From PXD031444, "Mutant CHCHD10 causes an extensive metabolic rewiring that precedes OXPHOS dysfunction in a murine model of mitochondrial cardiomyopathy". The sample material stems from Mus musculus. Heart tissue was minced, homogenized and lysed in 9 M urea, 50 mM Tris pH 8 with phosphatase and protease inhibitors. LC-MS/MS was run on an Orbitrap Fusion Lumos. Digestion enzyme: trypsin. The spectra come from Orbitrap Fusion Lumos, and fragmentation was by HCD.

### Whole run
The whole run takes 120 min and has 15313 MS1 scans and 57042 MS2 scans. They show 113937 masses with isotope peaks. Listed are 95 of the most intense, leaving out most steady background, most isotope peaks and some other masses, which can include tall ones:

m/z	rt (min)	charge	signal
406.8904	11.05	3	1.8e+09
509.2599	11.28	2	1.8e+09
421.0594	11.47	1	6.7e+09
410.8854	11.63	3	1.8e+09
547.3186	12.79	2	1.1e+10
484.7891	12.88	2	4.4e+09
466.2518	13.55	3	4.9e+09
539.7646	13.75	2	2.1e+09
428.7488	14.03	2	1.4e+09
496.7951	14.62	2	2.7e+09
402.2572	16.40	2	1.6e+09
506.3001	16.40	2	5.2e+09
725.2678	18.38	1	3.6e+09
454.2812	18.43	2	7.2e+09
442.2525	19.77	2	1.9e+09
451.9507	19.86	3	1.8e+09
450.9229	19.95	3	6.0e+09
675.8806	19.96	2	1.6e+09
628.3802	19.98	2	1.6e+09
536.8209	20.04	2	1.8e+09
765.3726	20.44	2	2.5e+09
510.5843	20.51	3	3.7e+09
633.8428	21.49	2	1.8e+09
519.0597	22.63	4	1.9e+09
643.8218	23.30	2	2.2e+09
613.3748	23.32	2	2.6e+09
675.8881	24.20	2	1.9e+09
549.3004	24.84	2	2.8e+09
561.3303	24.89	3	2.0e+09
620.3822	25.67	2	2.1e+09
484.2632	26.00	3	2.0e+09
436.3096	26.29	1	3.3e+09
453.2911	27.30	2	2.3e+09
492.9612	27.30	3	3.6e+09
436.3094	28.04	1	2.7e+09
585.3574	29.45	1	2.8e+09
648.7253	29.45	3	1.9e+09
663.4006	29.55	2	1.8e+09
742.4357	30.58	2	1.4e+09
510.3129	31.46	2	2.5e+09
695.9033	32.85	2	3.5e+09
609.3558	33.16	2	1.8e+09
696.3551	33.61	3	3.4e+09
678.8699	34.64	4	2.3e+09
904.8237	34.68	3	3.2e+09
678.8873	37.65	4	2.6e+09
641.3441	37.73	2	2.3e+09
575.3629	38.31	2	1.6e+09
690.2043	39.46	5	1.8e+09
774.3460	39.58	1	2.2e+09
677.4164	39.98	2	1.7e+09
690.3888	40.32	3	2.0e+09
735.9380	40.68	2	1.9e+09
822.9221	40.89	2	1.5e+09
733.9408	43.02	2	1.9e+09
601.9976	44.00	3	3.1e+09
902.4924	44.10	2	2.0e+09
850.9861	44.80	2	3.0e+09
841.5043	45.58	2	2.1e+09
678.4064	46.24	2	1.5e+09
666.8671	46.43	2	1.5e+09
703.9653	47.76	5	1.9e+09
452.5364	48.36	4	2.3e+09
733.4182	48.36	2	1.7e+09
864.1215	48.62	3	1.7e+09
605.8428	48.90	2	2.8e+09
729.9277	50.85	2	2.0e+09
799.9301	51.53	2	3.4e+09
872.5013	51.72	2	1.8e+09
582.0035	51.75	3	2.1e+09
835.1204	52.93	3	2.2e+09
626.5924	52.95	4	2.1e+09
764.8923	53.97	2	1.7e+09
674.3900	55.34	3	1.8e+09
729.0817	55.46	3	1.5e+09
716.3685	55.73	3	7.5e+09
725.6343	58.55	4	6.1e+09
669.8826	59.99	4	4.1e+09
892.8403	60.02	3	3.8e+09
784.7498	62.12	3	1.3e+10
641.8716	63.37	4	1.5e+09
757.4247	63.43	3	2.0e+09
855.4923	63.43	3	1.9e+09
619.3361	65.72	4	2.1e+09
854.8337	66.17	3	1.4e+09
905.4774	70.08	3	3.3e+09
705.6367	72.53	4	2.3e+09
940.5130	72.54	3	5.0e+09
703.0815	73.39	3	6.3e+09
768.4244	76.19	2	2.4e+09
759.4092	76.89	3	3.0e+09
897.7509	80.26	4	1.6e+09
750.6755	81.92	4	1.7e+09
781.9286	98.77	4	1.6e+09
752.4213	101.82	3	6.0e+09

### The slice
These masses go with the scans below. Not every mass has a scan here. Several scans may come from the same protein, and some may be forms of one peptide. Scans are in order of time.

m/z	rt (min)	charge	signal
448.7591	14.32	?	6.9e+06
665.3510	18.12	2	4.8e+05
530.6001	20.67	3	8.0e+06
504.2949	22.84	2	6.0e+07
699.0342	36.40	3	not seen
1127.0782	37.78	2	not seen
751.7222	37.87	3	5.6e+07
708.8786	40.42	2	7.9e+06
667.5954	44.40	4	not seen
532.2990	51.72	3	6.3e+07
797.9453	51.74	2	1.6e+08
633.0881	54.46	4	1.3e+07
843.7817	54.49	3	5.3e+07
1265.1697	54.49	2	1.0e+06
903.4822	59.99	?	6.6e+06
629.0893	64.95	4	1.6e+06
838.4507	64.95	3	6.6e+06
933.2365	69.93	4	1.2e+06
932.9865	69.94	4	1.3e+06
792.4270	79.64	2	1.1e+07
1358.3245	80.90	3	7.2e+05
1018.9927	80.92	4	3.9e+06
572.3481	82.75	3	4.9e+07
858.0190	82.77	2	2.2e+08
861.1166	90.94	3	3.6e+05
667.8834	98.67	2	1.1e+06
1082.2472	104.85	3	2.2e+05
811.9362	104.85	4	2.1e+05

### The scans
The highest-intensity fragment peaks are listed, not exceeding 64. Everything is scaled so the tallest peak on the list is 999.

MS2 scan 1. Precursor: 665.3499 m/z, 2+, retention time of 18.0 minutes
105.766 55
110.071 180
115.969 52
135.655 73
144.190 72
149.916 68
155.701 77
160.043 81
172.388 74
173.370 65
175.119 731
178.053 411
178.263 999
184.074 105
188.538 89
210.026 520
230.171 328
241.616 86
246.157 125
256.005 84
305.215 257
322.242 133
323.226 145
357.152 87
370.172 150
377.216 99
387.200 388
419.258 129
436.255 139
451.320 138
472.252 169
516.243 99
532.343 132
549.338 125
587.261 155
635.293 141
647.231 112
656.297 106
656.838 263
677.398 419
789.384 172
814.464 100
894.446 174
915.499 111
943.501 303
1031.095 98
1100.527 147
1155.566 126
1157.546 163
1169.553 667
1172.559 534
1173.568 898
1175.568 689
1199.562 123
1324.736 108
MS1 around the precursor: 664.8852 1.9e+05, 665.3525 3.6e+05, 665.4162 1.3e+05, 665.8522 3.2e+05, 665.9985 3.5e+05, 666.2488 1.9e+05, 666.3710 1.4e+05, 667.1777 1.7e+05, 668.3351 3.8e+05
Peptide: (tmtpro)-MLQHEPDR (98%)
Marked peaks: 110.07 immonium H; 175.12 y1; 305.22 intact tag; 370.17 y3-NH3; 387.20 y3; 436.26 b1; 472.25 b5(2+); 516.24 y4; 549.34 b2; 635.29 y5-H2O; 656.84 precursor-NH3(2+); 677.40 b3; 814.46 b4; 894.45 y7; 915.50 a5; 943.50 b5; 1155.57 b7

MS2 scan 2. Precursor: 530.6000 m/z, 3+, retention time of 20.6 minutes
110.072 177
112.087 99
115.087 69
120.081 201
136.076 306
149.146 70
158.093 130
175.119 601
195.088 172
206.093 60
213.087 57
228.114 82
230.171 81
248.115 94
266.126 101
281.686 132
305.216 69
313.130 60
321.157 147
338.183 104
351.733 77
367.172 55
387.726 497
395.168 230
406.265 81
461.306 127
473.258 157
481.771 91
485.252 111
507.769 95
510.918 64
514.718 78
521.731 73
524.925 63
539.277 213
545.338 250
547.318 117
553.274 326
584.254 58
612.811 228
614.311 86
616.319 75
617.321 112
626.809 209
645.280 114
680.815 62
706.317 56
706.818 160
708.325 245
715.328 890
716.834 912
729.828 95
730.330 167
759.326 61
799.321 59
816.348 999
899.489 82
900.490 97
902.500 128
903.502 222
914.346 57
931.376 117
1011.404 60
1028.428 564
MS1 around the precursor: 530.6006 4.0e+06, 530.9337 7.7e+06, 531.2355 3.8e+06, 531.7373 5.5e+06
Peptide: (tmtpro)-TRPDGNC(cam)FYR (99%)
Marked peaks: 112.09 immonium R-NH3; 120.08 immonium F; 136.08 immonium Y; 158.09 y1-NH3; 175.12 y1; 213.09 PD internal; 281.69 b2(2+); 305.22 intact tag; 321.16 y2-NH3; 338.18 y2; 387.73 b4(2+); 406.27 b1; 473.26 b6(2+); 485.25 y3; 514.72 y8(2+); 524.93 precursor-NH3(3+); 545.34 b2-NH3; 553.27 b7(2+); 584.25 y9-NH3(2+); 626.81 b8(2+); 645.28 y4; 759.33 y5; 799.32 y6-NH3; 816.35 y6; 914.35 y7-NH3; 931.38 y7; 1011.40 y8-NH3; 1028.43 y8

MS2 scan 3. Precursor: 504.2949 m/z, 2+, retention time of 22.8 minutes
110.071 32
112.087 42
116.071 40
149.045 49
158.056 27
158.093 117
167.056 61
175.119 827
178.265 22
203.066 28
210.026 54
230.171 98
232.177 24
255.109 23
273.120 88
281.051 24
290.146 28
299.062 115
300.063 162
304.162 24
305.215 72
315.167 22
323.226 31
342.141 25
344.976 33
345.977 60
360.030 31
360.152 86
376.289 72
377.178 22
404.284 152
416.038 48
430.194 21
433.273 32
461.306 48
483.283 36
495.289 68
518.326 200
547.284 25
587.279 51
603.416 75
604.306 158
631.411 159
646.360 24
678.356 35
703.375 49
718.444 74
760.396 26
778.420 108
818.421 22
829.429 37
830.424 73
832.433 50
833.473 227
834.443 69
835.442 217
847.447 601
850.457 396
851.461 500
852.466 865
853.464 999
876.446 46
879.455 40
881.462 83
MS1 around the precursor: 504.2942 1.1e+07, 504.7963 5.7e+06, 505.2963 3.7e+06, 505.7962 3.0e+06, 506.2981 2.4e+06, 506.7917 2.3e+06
Peptide: (tmtpro)-VGGLSDR (99%)
Marked peaks: 112.09 immonium R-NH3; 158.09 y1-NH3; 175.12 y1; 273.12 y2-NH3; 290.15 y2; 305.22 intact tag; 315.17 GGLS internal; 360.15 y3-NH3; 376.29 a1; 377.18 y3; 404.28 b1; 461.31 b2; 495.29 precursor-H2O(2+); 518.33 b3; 547.28 y5; 587.28 y6-NH3; 603.42 a4; 604.31 y6; 631.41 b4; 718.44 b5; 833.47 b6

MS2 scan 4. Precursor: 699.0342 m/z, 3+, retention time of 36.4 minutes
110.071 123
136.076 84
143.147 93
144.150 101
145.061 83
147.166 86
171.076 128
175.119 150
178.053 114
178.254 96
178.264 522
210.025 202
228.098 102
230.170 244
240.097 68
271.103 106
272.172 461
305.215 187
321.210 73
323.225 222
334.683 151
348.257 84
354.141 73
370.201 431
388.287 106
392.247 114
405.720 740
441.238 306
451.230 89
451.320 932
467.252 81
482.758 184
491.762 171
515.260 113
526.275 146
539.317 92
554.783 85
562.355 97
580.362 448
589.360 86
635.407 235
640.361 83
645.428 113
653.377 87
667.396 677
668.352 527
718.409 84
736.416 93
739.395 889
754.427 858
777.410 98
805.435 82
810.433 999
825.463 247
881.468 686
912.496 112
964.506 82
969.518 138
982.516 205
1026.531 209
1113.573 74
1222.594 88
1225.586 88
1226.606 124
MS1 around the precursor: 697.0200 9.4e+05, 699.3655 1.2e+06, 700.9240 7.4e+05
Peptide: (tmtpro)-SFEAAATSGGSASSEK(tmtpro) (99%)
Marked peaks: 145.06 SG internal; 305.22 intact tag; 392.25 b1; 451.32 y1; 539.32 b2; 562.36 y2-H2O; 580.36 y2; 640.36 a3; 667.40 y3; 668.35 b3; 736.42 y4-H2O; 739.40 b4; 754.43 y4; 810.43 b5; 825.46 y5; 881.47 b6; 912.50 y6; 964.51 b7-H2O; 969.52 y7; 982.52 b7; 1026.53 y8; 1113.57 y9

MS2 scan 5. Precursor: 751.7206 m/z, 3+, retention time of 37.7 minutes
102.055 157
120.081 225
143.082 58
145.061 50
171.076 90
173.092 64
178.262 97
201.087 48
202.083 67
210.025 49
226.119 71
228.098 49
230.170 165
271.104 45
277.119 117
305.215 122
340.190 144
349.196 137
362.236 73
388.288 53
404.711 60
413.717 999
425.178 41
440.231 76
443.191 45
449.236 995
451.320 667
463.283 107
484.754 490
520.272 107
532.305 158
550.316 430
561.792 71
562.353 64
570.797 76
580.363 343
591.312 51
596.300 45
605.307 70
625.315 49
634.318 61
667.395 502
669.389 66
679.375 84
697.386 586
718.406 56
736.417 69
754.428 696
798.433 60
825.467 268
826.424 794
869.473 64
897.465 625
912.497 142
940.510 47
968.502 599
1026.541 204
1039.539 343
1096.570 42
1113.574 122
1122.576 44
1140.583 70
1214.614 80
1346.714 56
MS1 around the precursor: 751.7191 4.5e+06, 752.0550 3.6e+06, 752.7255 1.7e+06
Compared with scan 4, the neutral mass is about 158.06 Da heavier. Recurring here: scan 4's y1, y2, y3, y4, y5, y6, y8 and y9. Moved by the same mass: scan 4's b1 to 550.32 (b3 here), b2 to 697.39 (b4 here), b3 to 826.42 (b5 here), b4 to 897.47 (b6 here), b5 to 968.50 (b7 here).
Peptide: (tmtpro)-GTSFEAAATSGGSASSEK(tmtpro) (99%)
Marked peaks: 102.06 immonium E; 120.08 immonium F; 143.08 AA internal; 145.06 SG internal; 173.09 AT internal; 201.09 EA internal; 202.08 SGG internal; 277.12 FE internal; 305.22 intact tag; 362.24 b1; 451.32 y1; 463.28 b2; 532.31 b3-H2O; 550.32 b3; 562.35 y2-H2O; 580.36 y2; 667.40 y3; 669.39 a4; 679.38 b4-H2O; 697.39 b4; 736.42 y4-H2O; 754.43 y4; 798.43 a5; 825.47 y5; 826.42 b5; 869.47 a6; 897.47 b6; 912.50 y6; 940.51 a7; 968.50 b7; 1026.54 y8; 1039.54 b8; 1113.57 y9; 1122.58 b9-H2O; 1140.58 b9; 1214.61 y10

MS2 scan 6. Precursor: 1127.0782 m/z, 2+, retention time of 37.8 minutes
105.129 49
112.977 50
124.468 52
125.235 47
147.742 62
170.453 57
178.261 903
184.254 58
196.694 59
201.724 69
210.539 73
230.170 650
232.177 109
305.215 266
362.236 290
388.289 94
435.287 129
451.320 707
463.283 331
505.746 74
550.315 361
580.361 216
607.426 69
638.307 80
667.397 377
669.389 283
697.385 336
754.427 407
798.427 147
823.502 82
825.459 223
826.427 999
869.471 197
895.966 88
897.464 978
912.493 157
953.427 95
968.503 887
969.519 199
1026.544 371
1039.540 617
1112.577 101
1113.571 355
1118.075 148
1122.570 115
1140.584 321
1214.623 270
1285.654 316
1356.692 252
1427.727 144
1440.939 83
The same neutral mass as scan 5, in a different charge state and at about the same time. Recurring here: that scan's y2, y3, y4, y5, y6, y8, y9 and y10.
Peptide: (tmtpro)-GTSFEAAATSGGSASSEK(tmtpro) (99%)
Marked peaks: 305.22 intact tag; 362.24 b1; 435.29 a2; 451.32 y1; 463.28 b2; 550.32 b3; 580.36 y2; 667.40 y3; 669.39 a4; 697.39 b4; 754.43 y4; 798.43 a5; 825.46 y5; 826.43 b5; 869.47 a6; 897.46 b6; 912.49 y6; 968.50 b7; 969.52 y7; 1026.54 y8; 1039.54 b8; 1113.57 y9; 1118.08 precursor-H2O(2+); 1122.57 b9-H2O; 1140.58 b9; 1214.62 y10; 1285.65 y11; 1356.69 y12; 1427.73 y13

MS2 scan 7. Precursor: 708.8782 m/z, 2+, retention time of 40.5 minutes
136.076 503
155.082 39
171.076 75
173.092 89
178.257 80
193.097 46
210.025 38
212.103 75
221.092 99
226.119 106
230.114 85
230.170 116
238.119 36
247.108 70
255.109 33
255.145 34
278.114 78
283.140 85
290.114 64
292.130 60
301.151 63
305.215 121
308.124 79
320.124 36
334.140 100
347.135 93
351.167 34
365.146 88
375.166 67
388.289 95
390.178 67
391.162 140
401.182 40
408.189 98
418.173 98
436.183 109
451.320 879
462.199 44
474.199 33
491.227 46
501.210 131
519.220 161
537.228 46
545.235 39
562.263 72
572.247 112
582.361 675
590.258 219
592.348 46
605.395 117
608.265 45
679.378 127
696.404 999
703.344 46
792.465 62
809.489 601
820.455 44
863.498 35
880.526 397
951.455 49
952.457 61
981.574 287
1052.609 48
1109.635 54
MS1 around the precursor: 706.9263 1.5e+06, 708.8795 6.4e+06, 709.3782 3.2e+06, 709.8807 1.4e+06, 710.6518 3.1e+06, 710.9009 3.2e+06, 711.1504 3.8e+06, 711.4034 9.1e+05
Peptide: SGYGATALNMK(tmtpro) (99%)
Marked peaks: 136.08 immonium Y; 155.08 AT-H2O internal; 173.09 AT internal; 193.10 GY-CO internal; 212.10 GAT-H2O internal; 221.09 GY internal; 230.11 GAT internal; 278.11 GYG internal; 290.11 b3-H2O; 292.13 YGA internal; 301.15 GATA internal; 305.22 intact tag; 308.12 b3; 347.14 b4-H2O; 365.15 b4; 408.19 a5; 418.17 b5-H2O; 436.18 b5; 451.32 y1; 519.22 b6-H2O; 537.23 b6; 582.36 y2; 590.26 b7-H2O; 608.27 b7; 679.38 y3-NH3; 696.40 y3; 703.34 b8-H2O; 792.47 y4-NH3; 809.49 y4; 863.50 y5-NH3; 880.53 y5; 981.57 y6; 1052.61 y7; 1109.64 y8

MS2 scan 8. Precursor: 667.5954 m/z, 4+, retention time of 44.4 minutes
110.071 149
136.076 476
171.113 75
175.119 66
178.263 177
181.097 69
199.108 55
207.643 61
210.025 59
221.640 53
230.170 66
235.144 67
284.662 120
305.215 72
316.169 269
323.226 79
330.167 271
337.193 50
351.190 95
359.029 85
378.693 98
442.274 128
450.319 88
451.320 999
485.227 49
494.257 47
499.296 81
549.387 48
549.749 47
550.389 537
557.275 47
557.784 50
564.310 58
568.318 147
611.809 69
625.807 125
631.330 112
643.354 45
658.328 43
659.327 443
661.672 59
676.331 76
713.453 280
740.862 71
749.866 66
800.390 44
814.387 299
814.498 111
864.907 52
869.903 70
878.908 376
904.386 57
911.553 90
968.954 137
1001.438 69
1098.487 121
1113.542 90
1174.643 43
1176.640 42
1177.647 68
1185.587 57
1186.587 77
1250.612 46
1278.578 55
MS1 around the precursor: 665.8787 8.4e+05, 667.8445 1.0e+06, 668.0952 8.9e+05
Peptide: (tmtpro)-HGC(cam)PPPYHTFEEPTYVK(tmtpro) (99%)
Marked peaks: 110.07 immonium H; 136.08 immonium Y; 171.11 PT-CO internal; 181.10 PT-H2O internal; 199.11 PT internal; 221.64 b1(2+); 305.22 intact tag; 330.17 b3(2+); 378.69 b4(2+); 442.27 b1; 451.32 y1; 499.30 b2; 550.39 y2; 557.28 b7(2+); 625.81 b8(2+); 631.33 a3; 659.33 b3; 676.33 b9(2+); 713.45 y3; 740.86 b10-H2O(2+); 749.87 b10(2+); 814.39 b11(2+); 814.50 y4; 869.90 b12-H2O(2+); 878.91 b12(2+); 911.55 y5; 968.95 b14-H2O(2+); 1113.54 b7; 1250.61 b8

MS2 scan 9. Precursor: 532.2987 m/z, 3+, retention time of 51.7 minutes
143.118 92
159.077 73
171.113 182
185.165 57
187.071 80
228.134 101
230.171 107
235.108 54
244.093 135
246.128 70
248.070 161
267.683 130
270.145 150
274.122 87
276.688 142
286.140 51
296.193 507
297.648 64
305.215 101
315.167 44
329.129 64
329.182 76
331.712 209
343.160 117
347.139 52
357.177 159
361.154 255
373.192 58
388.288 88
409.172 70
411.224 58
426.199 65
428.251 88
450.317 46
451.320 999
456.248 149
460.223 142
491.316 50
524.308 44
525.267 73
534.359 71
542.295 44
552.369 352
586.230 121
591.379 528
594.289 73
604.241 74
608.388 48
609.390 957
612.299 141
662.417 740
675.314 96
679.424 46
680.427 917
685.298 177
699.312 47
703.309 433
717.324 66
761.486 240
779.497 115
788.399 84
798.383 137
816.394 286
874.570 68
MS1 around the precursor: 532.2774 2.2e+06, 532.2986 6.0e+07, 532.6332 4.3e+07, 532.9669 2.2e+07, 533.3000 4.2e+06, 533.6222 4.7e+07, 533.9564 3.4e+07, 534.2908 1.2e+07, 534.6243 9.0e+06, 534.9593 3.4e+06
Peptide: LGGEVSC(cam)LVAGTK(tmtpro) (99%)
Marked peaks: 143.12 a2; 159.08 GT internal; 171.11 b2; 187.07 GE internal; 228.13 b3; 244.09 GGE internal; 246.13 C(cam)L-CO internal; 248.07 SC(cam) internal; 267.68 y2-H2O(2+); 274.12 C(cam)L internal; 276.69 y2(2+); 286.14 GEV internal; 296.19 y3-H2O(2+); 305.22 intact tag; 329.13 VSC(cam)-H2O internal; 329.18 a4; 331.71 y4-H2O(2+); 343.16 GGEV internal; 347.14 VSC(cam) internal; 357.18 b4; 361.15 SC(cam)L internal; 373.19 C(cam)LV internal; 428.25 a5; 451.32 y1; 456.25 b5; 460.22 VSC(cam)L internal; 525.27 b6-H2O; 534.36 y2-H2O; 552.37 y2; 591.38 y3-H2O; 609.39 y3; 662.42 y4-H2O; 675.31 a7; 680.43 y4; 685.30 b7-H2O; 703.31 b7; 761.49 y5-H2O; 779.50 y5; 788.40 a8; 798.38 b8-H2O; 816.39 b8; 874.57 y6-H2O

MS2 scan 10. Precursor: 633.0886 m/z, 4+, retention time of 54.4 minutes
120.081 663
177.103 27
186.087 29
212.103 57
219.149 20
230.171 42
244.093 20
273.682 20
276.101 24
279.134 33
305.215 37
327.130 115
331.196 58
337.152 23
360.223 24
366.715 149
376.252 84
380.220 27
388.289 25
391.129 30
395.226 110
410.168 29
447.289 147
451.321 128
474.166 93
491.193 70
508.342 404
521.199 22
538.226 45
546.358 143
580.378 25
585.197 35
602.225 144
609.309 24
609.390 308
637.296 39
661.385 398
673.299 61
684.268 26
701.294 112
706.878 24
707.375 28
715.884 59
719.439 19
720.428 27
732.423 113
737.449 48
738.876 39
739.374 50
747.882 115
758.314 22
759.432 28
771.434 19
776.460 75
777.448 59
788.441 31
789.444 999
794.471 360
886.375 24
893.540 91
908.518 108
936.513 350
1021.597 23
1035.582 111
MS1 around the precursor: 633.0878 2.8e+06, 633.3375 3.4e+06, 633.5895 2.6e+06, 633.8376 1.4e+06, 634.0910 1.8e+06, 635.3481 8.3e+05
Peptide: (tmtpro)-AAVDAGFVPNDM(ox)QVGQTGK(tmtpro) (99%)
Marked peaks: 120.08 immonium F; 186.09 GQ internal; 212.10 PN internal; 244.09 DAG internal; 276.10 M(ox)Q internal; 305.22 intact tag; 327.13 PND internal; 360.22 y4-H2O(2+); 376.25 b1; 391.13 DM(ox)Q internal; 447.29 b2; 451.32 y1; 474.17 PNDM(ox) internal; 508.34 y2; 546.36 b3; 602.23 PNDM(ox)Q internal; 609.39 y3; 661.39 b4; 701.29 PNDM(ox)QV internal; 715.88 y11-CH4SO(2+); 719.44 y4-H2O; 720.43 y4-NH3; 732.42 b5; 737.45 y4; 738.88 y11-H2O(2+); 739.37 y11-NH3(2+); 747.88 y11(2+); 771.43 b6-H2O; 776.46 y5-H2O; 777.45 y5-NH3; 789.44 b6; 794.47 y5; 893.54 y6; 908.52 a7; 936.51 b7; 1021.60 y7; 1035.58 b8

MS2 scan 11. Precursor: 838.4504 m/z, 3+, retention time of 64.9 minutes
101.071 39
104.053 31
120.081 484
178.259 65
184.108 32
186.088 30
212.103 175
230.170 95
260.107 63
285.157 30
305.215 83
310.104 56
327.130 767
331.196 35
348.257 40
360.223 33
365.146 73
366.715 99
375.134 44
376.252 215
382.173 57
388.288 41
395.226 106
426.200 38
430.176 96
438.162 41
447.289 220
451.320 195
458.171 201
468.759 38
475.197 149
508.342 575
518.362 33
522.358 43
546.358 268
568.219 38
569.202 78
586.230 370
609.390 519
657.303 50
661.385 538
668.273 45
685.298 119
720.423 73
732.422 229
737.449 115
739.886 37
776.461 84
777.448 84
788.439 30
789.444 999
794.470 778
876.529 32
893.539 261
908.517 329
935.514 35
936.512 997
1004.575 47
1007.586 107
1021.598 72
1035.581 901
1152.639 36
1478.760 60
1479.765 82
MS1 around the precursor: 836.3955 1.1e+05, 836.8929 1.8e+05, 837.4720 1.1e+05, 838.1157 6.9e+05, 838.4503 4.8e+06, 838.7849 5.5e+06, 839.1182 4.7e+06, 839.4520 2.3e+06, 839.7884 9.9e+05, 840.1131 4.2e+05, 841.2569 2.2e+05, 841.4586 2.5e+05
Against scan 10, this peptide measures about 16.00 Da lighter. The peaks in common include that scan's b8, y1, y2, y3, y4, y5, y6 and y7. Moved by the same mass, divided by the ion's charge: that scan's y11(2+) to 739.89.
Peptide: (tmtpro)-AAVDAGFVPNDMQVGQTGK(tmtpro) (99%)
Marked peaks: 101.07 immonium Q; 104.05 immonium M; 120.08 immonium F; 184.11 PN-CO internal; 186.09 GQ internal; 212.10 PN internal; 260.11 MQ internal; 285.16 QVG internal; 305.22 intact tag; 327.13 PND internal; 348.26 a1; 360.22 y4-H2O(2+); 375.13 DMQ internal; 376.25 b1; 426.20 VPND internal; 447.29 b2; 451.32 y1; 458.17 PNDM internal; 508.34 y2; 518.36 a3; 546.36 b3; 586.23 PNDMQ internal; 609.39 y3; 661.39 b4; 685.30 PNDMQV internal; 720.42 y4-NH3; 732.42 b5; 737.45 y4; 739.89 y11(2+); 776.46 y5-H2O; 777.45 y5-NH3; 789.44 b6; 794.47 y5; 893.54 y6; 908.52 a7; 936.51 b7; 1004.58 y7-NH3; 1007.59 a8; 1021.60 y7; 1035.58 b8; 1152.64 y8; 1478.76 y11; 1479.77 y11+i

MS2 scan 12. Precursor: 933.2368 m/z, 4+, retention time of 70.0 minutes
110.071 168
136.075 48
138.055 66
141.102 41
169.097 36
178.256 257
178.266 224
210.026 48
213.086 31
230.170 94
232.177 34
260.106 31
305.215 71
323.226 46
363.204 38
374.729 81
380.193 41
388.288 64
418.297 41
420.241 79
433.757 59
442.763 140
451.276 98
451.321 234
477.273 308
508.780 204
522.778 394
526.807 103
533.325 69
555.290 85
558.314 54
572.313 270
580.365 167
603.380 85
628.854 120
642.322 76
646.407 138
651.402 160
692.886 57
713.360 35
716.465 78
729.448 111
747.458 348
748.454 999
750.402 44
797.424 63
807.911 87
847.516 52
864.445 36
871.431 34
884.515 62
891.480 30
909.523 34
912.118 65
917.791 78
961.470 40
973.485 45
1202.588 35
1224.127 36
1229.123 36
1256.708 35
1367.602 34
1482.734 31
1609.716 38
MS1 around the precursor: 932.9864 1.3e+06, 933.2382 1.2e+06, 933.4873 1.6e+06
Peptide: (tmtpro)-DLLTHC(cam)VIQDDLDK(tmtpro)DC(cam)SNMVPAEK(tmtpro) with an M+1 precursor (98%)
Marked peaks: 110.07 immonium H; 141.10 PA-CO internal; 169.10 PA internal; 260.11 C(cam)V internal; 305.22 intact tag; 374.73 y4(2+); 420.24 b1; 433.76 b5-H2O(2+); 442.76 b5(2+); 451.32 y1; 522.78 b6(2+); 533.33 b2; 572.31 b7(2+); 580.37 y2; 628.85 b8(2+); 646.41 b3; 651.40 y3; 692.89 b9(2+); 729.45 b4-H2O; 747.46 b4; 748.45 y4; 750.40 b10(2+); 797.42 b15(3+); 807.91 b11(2+); 847.52 y5; 864.45 b12(2+); 884.52 b5; 917.79 b18(3+); 961.47 b19(3+); 1256.71 b8

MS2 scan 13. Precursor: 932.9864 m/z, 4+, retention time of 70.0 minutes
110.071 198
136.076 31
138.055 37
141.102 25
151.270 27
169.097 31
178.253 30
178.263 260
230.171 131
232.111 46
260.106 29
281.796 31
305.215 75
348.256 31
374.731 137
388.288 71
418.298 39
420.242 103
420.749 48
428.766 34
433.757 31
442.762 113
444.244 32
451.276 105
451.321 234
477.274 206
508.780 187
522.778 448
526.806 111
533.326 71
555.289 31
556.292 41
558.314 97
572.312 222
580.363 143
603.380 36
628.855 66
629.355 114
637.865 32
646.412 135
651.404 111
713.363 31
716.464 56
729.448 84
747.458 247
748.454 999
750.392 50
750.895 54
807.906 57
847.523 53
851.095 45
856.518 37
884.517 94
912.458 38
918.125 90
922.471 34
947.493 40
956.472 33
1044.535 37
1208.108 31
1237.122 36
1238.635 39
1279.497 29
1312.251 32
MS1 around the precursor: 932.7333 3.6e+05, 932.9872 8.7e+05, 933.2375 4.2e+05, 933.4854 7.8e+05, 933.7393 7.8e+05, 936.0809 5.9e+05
Peptide: (tmtpro)-DLLTHC(cam)VIQDDLDK(tmtpro)DC(cam)SNMVPAEK(tmtpro) (99%)
Marked peaks: 110.07 immonium H; 141.10 PA-CO internal; 169.10 PA internal; 232.11 C(cam)V-CO internal; 260.11 C(cam)V internal; 305.22 intact tag; 374.73 y4(2+); 420.24 b1; 433.76 b5-H2O(2+); 442.76 b5(2+); 451.32 y1; 522.78 b6(2+); 533.33 b2; 572.31 b7(2+); 580.36 y2; 628.86 b8(2+); 646.41 b3; 651.40 y3; 729.45 b4-H2O; 747.46 b4; 748.45 y4; 750.39 b10(2+); 750.90 b10(2+)+i; 807.91 b11(2+); 847.52 y5; 856.52 a5; 884.52 b5; 1237.12 y16(2+)

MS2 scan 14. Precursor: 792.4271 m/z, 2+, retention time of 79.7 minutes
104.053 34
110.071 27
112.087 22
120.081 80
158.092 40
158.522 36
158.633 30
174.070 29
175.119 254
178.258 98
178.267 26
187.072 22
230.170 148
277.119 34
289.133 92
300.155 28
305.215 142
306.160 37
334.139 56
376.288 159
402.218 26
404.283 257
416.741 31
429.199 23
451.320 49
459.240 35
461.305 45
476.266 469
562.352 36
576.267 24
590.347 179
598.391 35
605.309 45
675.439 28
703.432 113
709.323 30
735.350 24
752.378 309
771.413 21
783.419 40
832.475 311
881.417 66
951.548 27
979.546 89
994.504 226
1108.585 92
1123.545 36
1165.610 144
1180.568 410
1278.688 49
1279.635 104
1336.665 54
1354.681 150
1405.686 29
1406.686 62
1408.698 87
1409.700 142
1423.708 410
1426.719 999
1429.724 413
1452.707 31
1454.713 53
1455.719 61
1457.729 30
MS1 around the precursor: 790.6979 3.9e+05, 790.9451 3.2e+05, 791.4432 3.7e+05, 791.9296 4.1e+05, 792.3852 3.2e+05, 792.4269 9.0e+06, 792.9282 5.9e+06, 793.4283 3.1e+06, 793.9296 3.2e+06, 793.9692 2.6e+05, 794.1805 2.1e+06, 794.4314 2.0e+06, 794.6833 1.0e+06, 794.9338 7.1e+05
Peptide: (tmtpro)-VGEIEFEGLMR (99%)
Marked peaks: 104.05 immonium M; 112.09 immonium R-NH3; 120.08 immonium F; 158.09 y1-NH3; 175.12 y1; 187.07 GE internal; 277.12 EF internal; 289.13 y2-NH3; 300.16 GEI internal; 305.22 intact tag; 306.16 y2; 334.14 FEG internal; 376.29 a1; 402.22 y3-NH3; 404.28 b1; 429.20 GEIE internal; 459.24 y4-NH3; 461.31 b2; 476.27 y4; 562.35 a3; 590.35 b3; 605.31 y5; 675.44 a4; 703.43 b4; 735.35 y6-NH3; 752.38 y6; 783.42 precursor-H2O(2+); 832.48 b5; 881.42 y7; 951.55 a6; 979.55 b6; 994.50 y8; 1108.59 b7; 1123.55 y9; 1165.61 b8; 1180.57 y10; 1278.69 b9

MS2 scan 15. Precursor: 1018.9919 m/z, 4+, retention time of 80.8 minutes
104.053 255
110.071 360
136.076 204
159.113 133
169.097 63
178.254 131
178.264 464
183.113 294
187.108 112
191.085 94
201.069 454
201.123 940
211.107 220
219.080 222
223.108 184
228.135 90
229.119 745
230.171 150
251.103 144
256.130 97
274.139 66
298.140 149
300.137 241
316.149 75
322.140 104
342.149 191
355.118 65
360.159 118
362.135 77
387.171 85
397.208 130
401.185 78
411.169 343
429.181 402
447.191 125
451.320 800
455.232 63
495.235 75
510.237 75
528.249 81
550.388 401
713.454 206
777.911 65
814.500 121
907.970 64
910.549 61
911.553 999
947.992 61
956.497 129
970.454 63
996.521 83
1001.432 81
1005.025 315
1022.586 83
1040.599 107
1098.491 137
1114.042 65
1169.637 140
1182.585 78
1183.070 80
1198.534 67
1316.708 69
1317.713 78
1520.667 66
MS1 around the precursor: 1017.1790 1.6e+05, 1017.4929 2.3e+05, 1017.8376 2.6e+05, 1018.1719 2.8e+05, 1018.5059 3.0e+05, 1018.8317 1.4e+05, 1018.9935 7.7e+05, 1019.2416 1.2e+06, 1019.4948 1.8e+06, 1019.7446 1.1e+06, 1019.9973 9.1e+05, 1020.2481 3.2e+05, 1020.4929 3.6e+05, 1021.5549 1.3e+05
Relative to scan 8, the neutral mass is about 1405.59 Da heavier. The peaks in common include that scan's y1, y2, y3, y4 and y5.
Peptide: EVMSVSYASTNLEWLHGC(cam)PPPYHTFEEPTYVK(tmtpro) (90%)
Marked peaks: 104.05 immonium M; 110.07 immonium H; 136.08 immonium Y; 159.11 SV-CO internal; 169.10 SV-H2O internal; 187.11 SV internal; 191.09 MS-CO internal; 201.07 MS-H2O internal; 201.12 a2; 211.11 b2-H2O; 219.08 MS internal; 223.11 SY-CO internal; 228.14 NL internal; 229.12 b2; 251.10 SY internal; 256.13 SVS-H2O internal; 274.14 SVS internal; 322.14 SYA internal; 342.15 b3-H2O; 355.12 HGC(cam) internal; 360.16 b3; 429.18 b4-H2O; 447.19 b4; 451.32 y1; 455.23 PPPY internal; 495.24 PPYH internal; 528.25 b5-H2O; 550.39 y2; 713.45 y3; 777.91 y10(2+); 814.50 y4; 907.97 y12(2+); 911.55 y5; 956.50 y13(2+); 1005.03 y14(2+); 1022.59 y6-H2O; 1040.60 y6; 1169.64 y7; 1316.71 y8; 1317.71 y8+i

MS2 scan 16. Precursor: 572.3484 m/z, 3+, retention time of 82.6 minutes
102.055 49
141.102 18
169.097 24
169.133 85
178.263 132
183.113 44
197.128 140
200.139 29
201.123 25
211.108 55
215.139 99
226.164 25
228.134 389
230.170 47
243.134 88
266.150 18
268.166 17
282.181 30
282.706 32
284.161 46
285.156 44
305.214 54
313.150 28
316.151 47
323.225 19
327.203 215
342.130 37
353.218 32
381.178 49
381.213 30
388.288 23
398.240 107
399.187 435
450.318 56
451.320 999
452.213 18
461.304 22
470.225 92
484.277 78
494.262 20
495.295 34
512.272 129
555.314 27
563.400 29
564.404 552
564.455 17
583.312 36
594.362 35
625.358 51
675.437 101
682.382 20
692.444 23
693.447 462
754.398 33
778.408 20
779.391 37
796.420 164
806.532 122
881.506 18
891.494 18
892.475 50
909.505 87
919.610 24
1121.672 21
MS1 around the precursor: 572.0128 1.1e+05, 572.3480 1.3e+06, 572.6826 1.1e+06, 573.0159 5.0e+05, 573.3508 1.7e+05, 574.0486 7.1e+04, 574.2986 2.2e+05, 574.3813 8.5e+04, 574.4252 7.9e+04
Peptide: LNVAPVSDIIEIK(tmtpro) (99%)
Marked peaks: 102.06 immonium E; 141.10 AP-CO internal; 169.10 AP internal; 169.13 PV-CO internal; 197.13 PV internal; 200.14 a2; 211.11 b2-NH3; 215.14 IE-CO internal; 226.16 y1(2+); 228.13 b2; 243.13 IE internal; 266.15 PVS-H2O internal; 268.17 VAP internal; 282.71 y2(2+); 284.16 PVS internal; 285.16 NVA internal; 305.21 intact tag; 316.15 SDI internal; 327.20 b3; 381.21 b4-NH3; 398.24 b4; 399.19 PVSD internal; 451.32 y1; 495.30 b5; 512.27 PVSDI internal; 564.40 y2; 594.36 b6; 625.36 PVSDII internal; 675.44 y3-H2O; 693.45 y3; 778.41 b8-H2O; 779.39 b8-NH3; 796.42 b8; 806.53 y4; 881.51 a9; 891.49 b9-H2O; 892.48 b9-NH3; 909.51 b9; 919.61 y5; 1121.67 y7

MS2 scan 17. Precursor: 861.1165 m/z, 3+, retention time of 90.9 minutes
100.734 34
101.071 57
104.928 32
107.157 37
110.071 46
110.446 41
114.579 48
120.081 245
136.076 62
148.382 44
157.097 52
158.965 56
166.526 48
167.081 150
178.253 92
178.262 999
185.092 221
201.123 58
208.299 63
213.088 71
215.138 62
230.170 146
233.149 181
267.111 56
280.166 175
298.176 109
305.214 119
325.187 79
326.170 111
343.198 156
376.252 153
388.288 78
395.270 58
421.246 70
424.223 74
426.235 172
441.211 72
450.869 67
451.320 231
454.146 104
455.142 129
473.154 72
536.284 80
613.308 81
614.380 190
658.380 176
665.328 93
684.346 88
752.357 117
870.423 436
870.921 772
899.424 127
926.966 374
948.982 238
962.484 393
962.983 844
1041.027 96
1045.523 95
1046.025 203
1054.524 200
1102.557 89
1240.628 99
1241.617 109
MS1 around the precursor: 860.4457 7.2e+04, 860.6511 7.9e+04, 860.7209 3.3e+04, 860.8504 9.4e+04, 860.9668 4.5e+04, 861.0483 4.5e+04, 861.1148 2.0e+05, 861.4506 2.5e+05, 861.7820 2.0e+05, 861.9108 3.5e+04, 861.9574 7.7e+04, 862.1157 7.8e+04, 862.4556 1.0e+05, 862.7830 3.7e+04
Peptide: (tmtpro)-AC(cam)ESFLLDNRNDLAPSLQTL (99%)
Marked peaks: 101.07 immonium Q; 120.08 immonium F; 215.14 y2-H2O; 233.15 y2; 280.17 PSL-H2O internal; 298.18 PSL internal; 305.21 intact tag; 343.20 y3-H2O; 376.25 b1; 426.24 PSLQ internal; 536.28 b2; 658.38 y6; 665.33 b3; 752.36 b4; 870.42 b12(2+); 870.92 b12(2+)+i; 899.42 b5; 926.97 b13(2+); 962.48 b14(2+); 962.98 b14(2+)+i; 1045.52 b16-H2O(2+); 1046.03 b16-NH3(2+); 1054.52 b16(2+); 1102.56 b17-NH3(2+); 1240.63 b8

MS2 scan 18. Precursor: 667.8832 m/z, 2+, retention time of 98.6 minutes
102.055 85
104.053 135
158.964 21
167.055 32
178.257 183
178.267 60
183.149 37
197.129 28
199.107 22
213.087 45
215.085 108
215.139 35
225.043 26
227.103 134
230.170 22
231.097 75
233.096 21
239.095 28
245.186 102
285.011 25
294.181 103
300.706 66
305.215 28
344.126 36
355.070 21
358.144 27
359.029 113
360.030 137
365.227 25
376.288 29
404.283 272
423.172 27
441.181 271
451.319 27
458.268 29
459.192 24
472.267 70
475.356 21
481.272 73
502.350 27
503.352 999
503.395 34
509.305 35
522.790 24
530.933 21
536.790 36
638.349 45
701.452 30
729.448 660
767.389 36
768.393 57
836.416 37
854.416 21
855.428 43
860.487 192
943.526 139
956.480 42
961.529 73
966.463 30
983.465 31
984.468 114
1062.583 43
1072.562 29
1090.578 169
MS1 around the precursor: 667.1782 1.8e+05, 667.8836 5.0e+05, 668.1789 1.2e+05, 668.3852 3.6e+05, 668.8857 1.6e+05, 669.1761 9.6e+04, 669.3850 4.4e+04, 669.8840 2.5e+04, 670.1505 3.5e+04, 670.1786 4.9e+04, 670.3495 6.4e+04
Peptide: (tmtpro)-VVPEMTEIL (99%)
Marked peaks: 102.06 immonium E; 104.05 immonium M; 197.13 VP internal; 199.11 PE-CO internal; 213.09 TE-H2O internal; 215.09 MT-H2O internal; 227.10 PE internal; 231.10 TE internal; 233.10 MT internal; 245.19 y2; 305.22 intact tag; 358.14 PEM internal; 376.29 a1; 404.28 b1; 459.19 PEMT internal; 475.36 a2; 503.35 b2; 701.45 a4; 729.45 b4; 860.49 b5; 943.53 b6-H2O; 961.53 b6; 1062.58 a7; 1072.56 b7-H2O; 1090.58 b7

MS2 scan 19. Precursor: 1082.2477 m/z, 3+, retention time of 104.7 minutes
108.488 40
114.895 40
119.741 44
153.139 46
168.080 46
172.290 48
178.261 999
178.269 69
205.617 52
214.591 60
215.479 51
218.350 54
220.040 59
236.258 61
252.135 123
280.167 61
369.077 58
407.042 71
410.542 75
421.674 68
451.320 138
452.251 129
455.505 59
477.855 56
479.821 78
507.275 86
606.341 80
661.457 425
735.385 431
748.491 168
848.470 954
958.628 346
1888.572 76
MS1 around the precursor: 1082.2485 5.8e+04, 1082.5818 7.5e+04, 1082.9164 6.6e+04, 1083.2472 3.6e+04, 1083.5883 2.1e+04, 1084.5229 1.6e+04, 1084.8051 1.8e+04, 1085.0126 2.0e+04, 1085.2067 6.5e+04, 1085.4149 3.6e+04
Peptide: (tmtpro)-SDVEIPATVTAFSFEDDSAPLSPLK(tmtpro) (90%)
Marked peaks: 451.32 y1; 479.82 y6(2+); 507.28 b2; 606.34 b3; 661.46 y3; 735.39 b4; 748.49 y4; 848.47 b5; 958.63 y6

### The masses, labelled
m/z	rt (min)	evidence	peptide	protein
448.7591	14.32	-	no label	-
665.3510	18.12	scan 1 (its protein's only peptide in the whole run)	(tmtpro)-MLQHEPDR	Pelo (rests on one peptide)
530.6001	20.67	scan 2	(tmtpro)-TRPDGNC(cam)FYR	Otub1
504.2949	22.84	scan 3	(tmtpro)-VGGLSDR	Rtn4ip1
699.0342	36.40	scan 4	(tmtpro)-SFEAAATSGGSASSEK(tmtpro)	Etfa
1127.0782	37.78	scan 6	(tmtpro)-GTSFEAAATSGGSASSEK(tmtpro)	Etfa
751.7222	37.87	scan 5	(tmtpro)-GTSFEAAATSGGSASSEK(tmtpro)	Etfa
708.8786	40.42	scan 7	SGYGATALNMK(tmtpro)	Rtn4ip1
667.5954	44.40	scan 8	(tmtpro)-HGC(cam)PPPYHTFEEPTYVK(tmtpro)	Mtco1
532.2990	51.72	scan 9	LGGEVSC(cam)LVAGTK(tmtpro)	Etfa
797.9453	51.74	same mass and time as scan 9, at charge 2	LGGEVSC(cam)LVAGTK(tmtpro)	Etfa
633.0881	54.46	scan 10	(tmtpro)-AAVDAGFVPNDM(ox)QVGQTGK(tmtpro)	Etfa
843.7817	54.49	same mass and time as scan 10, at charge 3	(tmtpro)-AAVDAGFVPNDM(ox)QVGQTGK(tmtpro)	Etfa
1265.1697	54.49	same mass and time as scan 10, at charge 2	(tmtpro)-AAVDAGFVPNDM(ox)QVGQTGK(tmtpro)	Etfa
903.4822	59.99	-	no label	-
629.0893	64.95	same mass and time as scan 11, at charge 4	(tmtpro)-AAVDAGFVPNDMQVGQTGK(tmtpro)	Etfa
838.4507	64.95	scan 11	(tmtpro)-AAVDAGFVPNDMQVGQTGK(tmtpro)	Etfa
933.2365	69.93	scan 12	(tmtpro)-DLLTHC(cam)VIQDDLDK(tmtpro)DC(cam)SNMVPAEK(tmtpro) with an M+1 precursor	Acot11
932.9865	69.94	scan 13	(tmtpro)-DLLTHC(cam)VIQDDLDK(tmtpro)DC(cam)SNMVPAEK(tmtpro)	Acot11
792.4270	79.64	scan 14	(tmtpro)-VGEIEFEGLMR	Add3
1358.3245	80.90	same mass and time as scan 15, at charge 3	EVMSVSYASTNLEWLHGC(cam)PPPYHTFEEPTYVK(tmtpro)	Mtco1
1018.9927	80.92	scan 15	EVMSVSYASTNLEWLHGC(cam)PPPYHTFEEPTYVK(tmtpro)	Mtco1
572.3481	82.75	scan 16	LNVAPVSDIIEIK(tmtpro)	Etfa
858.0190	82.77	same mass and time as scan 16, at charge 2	LNVAPVSDIIEIK(tmtpro)	Etfa
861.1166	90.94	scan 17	(tmtpro)-AC(cam)ESFLLDNRNDLAPSLQTL	Acot11
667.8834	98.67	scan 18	(tmtpro)-VVPEMTEIL	Etfa
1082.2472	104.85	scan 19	(tmtpro)-SDVEIPATVTAFSFEDDSAPLSPLK(tmtpro)	Add3
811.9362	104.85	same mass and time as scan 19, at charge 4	(tmtpro)-SDVEIPATVTAFSFEDDSAPLSPLK(tmtpro)	Add3

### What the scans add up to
- Scans 3 and 7: 2 peptides of NAD(P)H oxidoreductase RTN4IP1, mitochondrial (Rtn4ip1, A0A0R4J0S3). These scans cover residues 92-102 and 195-201 of its 396 residues.
- Scans 4, 5, 6, 9, 10, 11, 16 and 18: 6 peptides of Electron transfer flavoprotein subunit alpha, mitochondrial (Etfa, Q99LC5). These scans cover residues 47-59, 127-139, 170-187, 250-268 and 322-330 of its 333 residues.
- Scans 8 and 15: 2 peptides of Cytochrome c oxidase subunit 1 (Mtco1, P00397). These scans cover residues 481-512 of its 514 residues.
- Scans 12, 13 and 17: 2 peptides of Acyl-coenzyme A thioesterase 11 (Acot11, Q8VHQ9). These scans cover residues 195-218 and 575-594 of its 594 residues.
- Scans 14 and 19: 2 peptides of Gamma-adducin (Add3, Q9QYB5). These scans cover residues 366-376 and 402-426 of its 706 residues.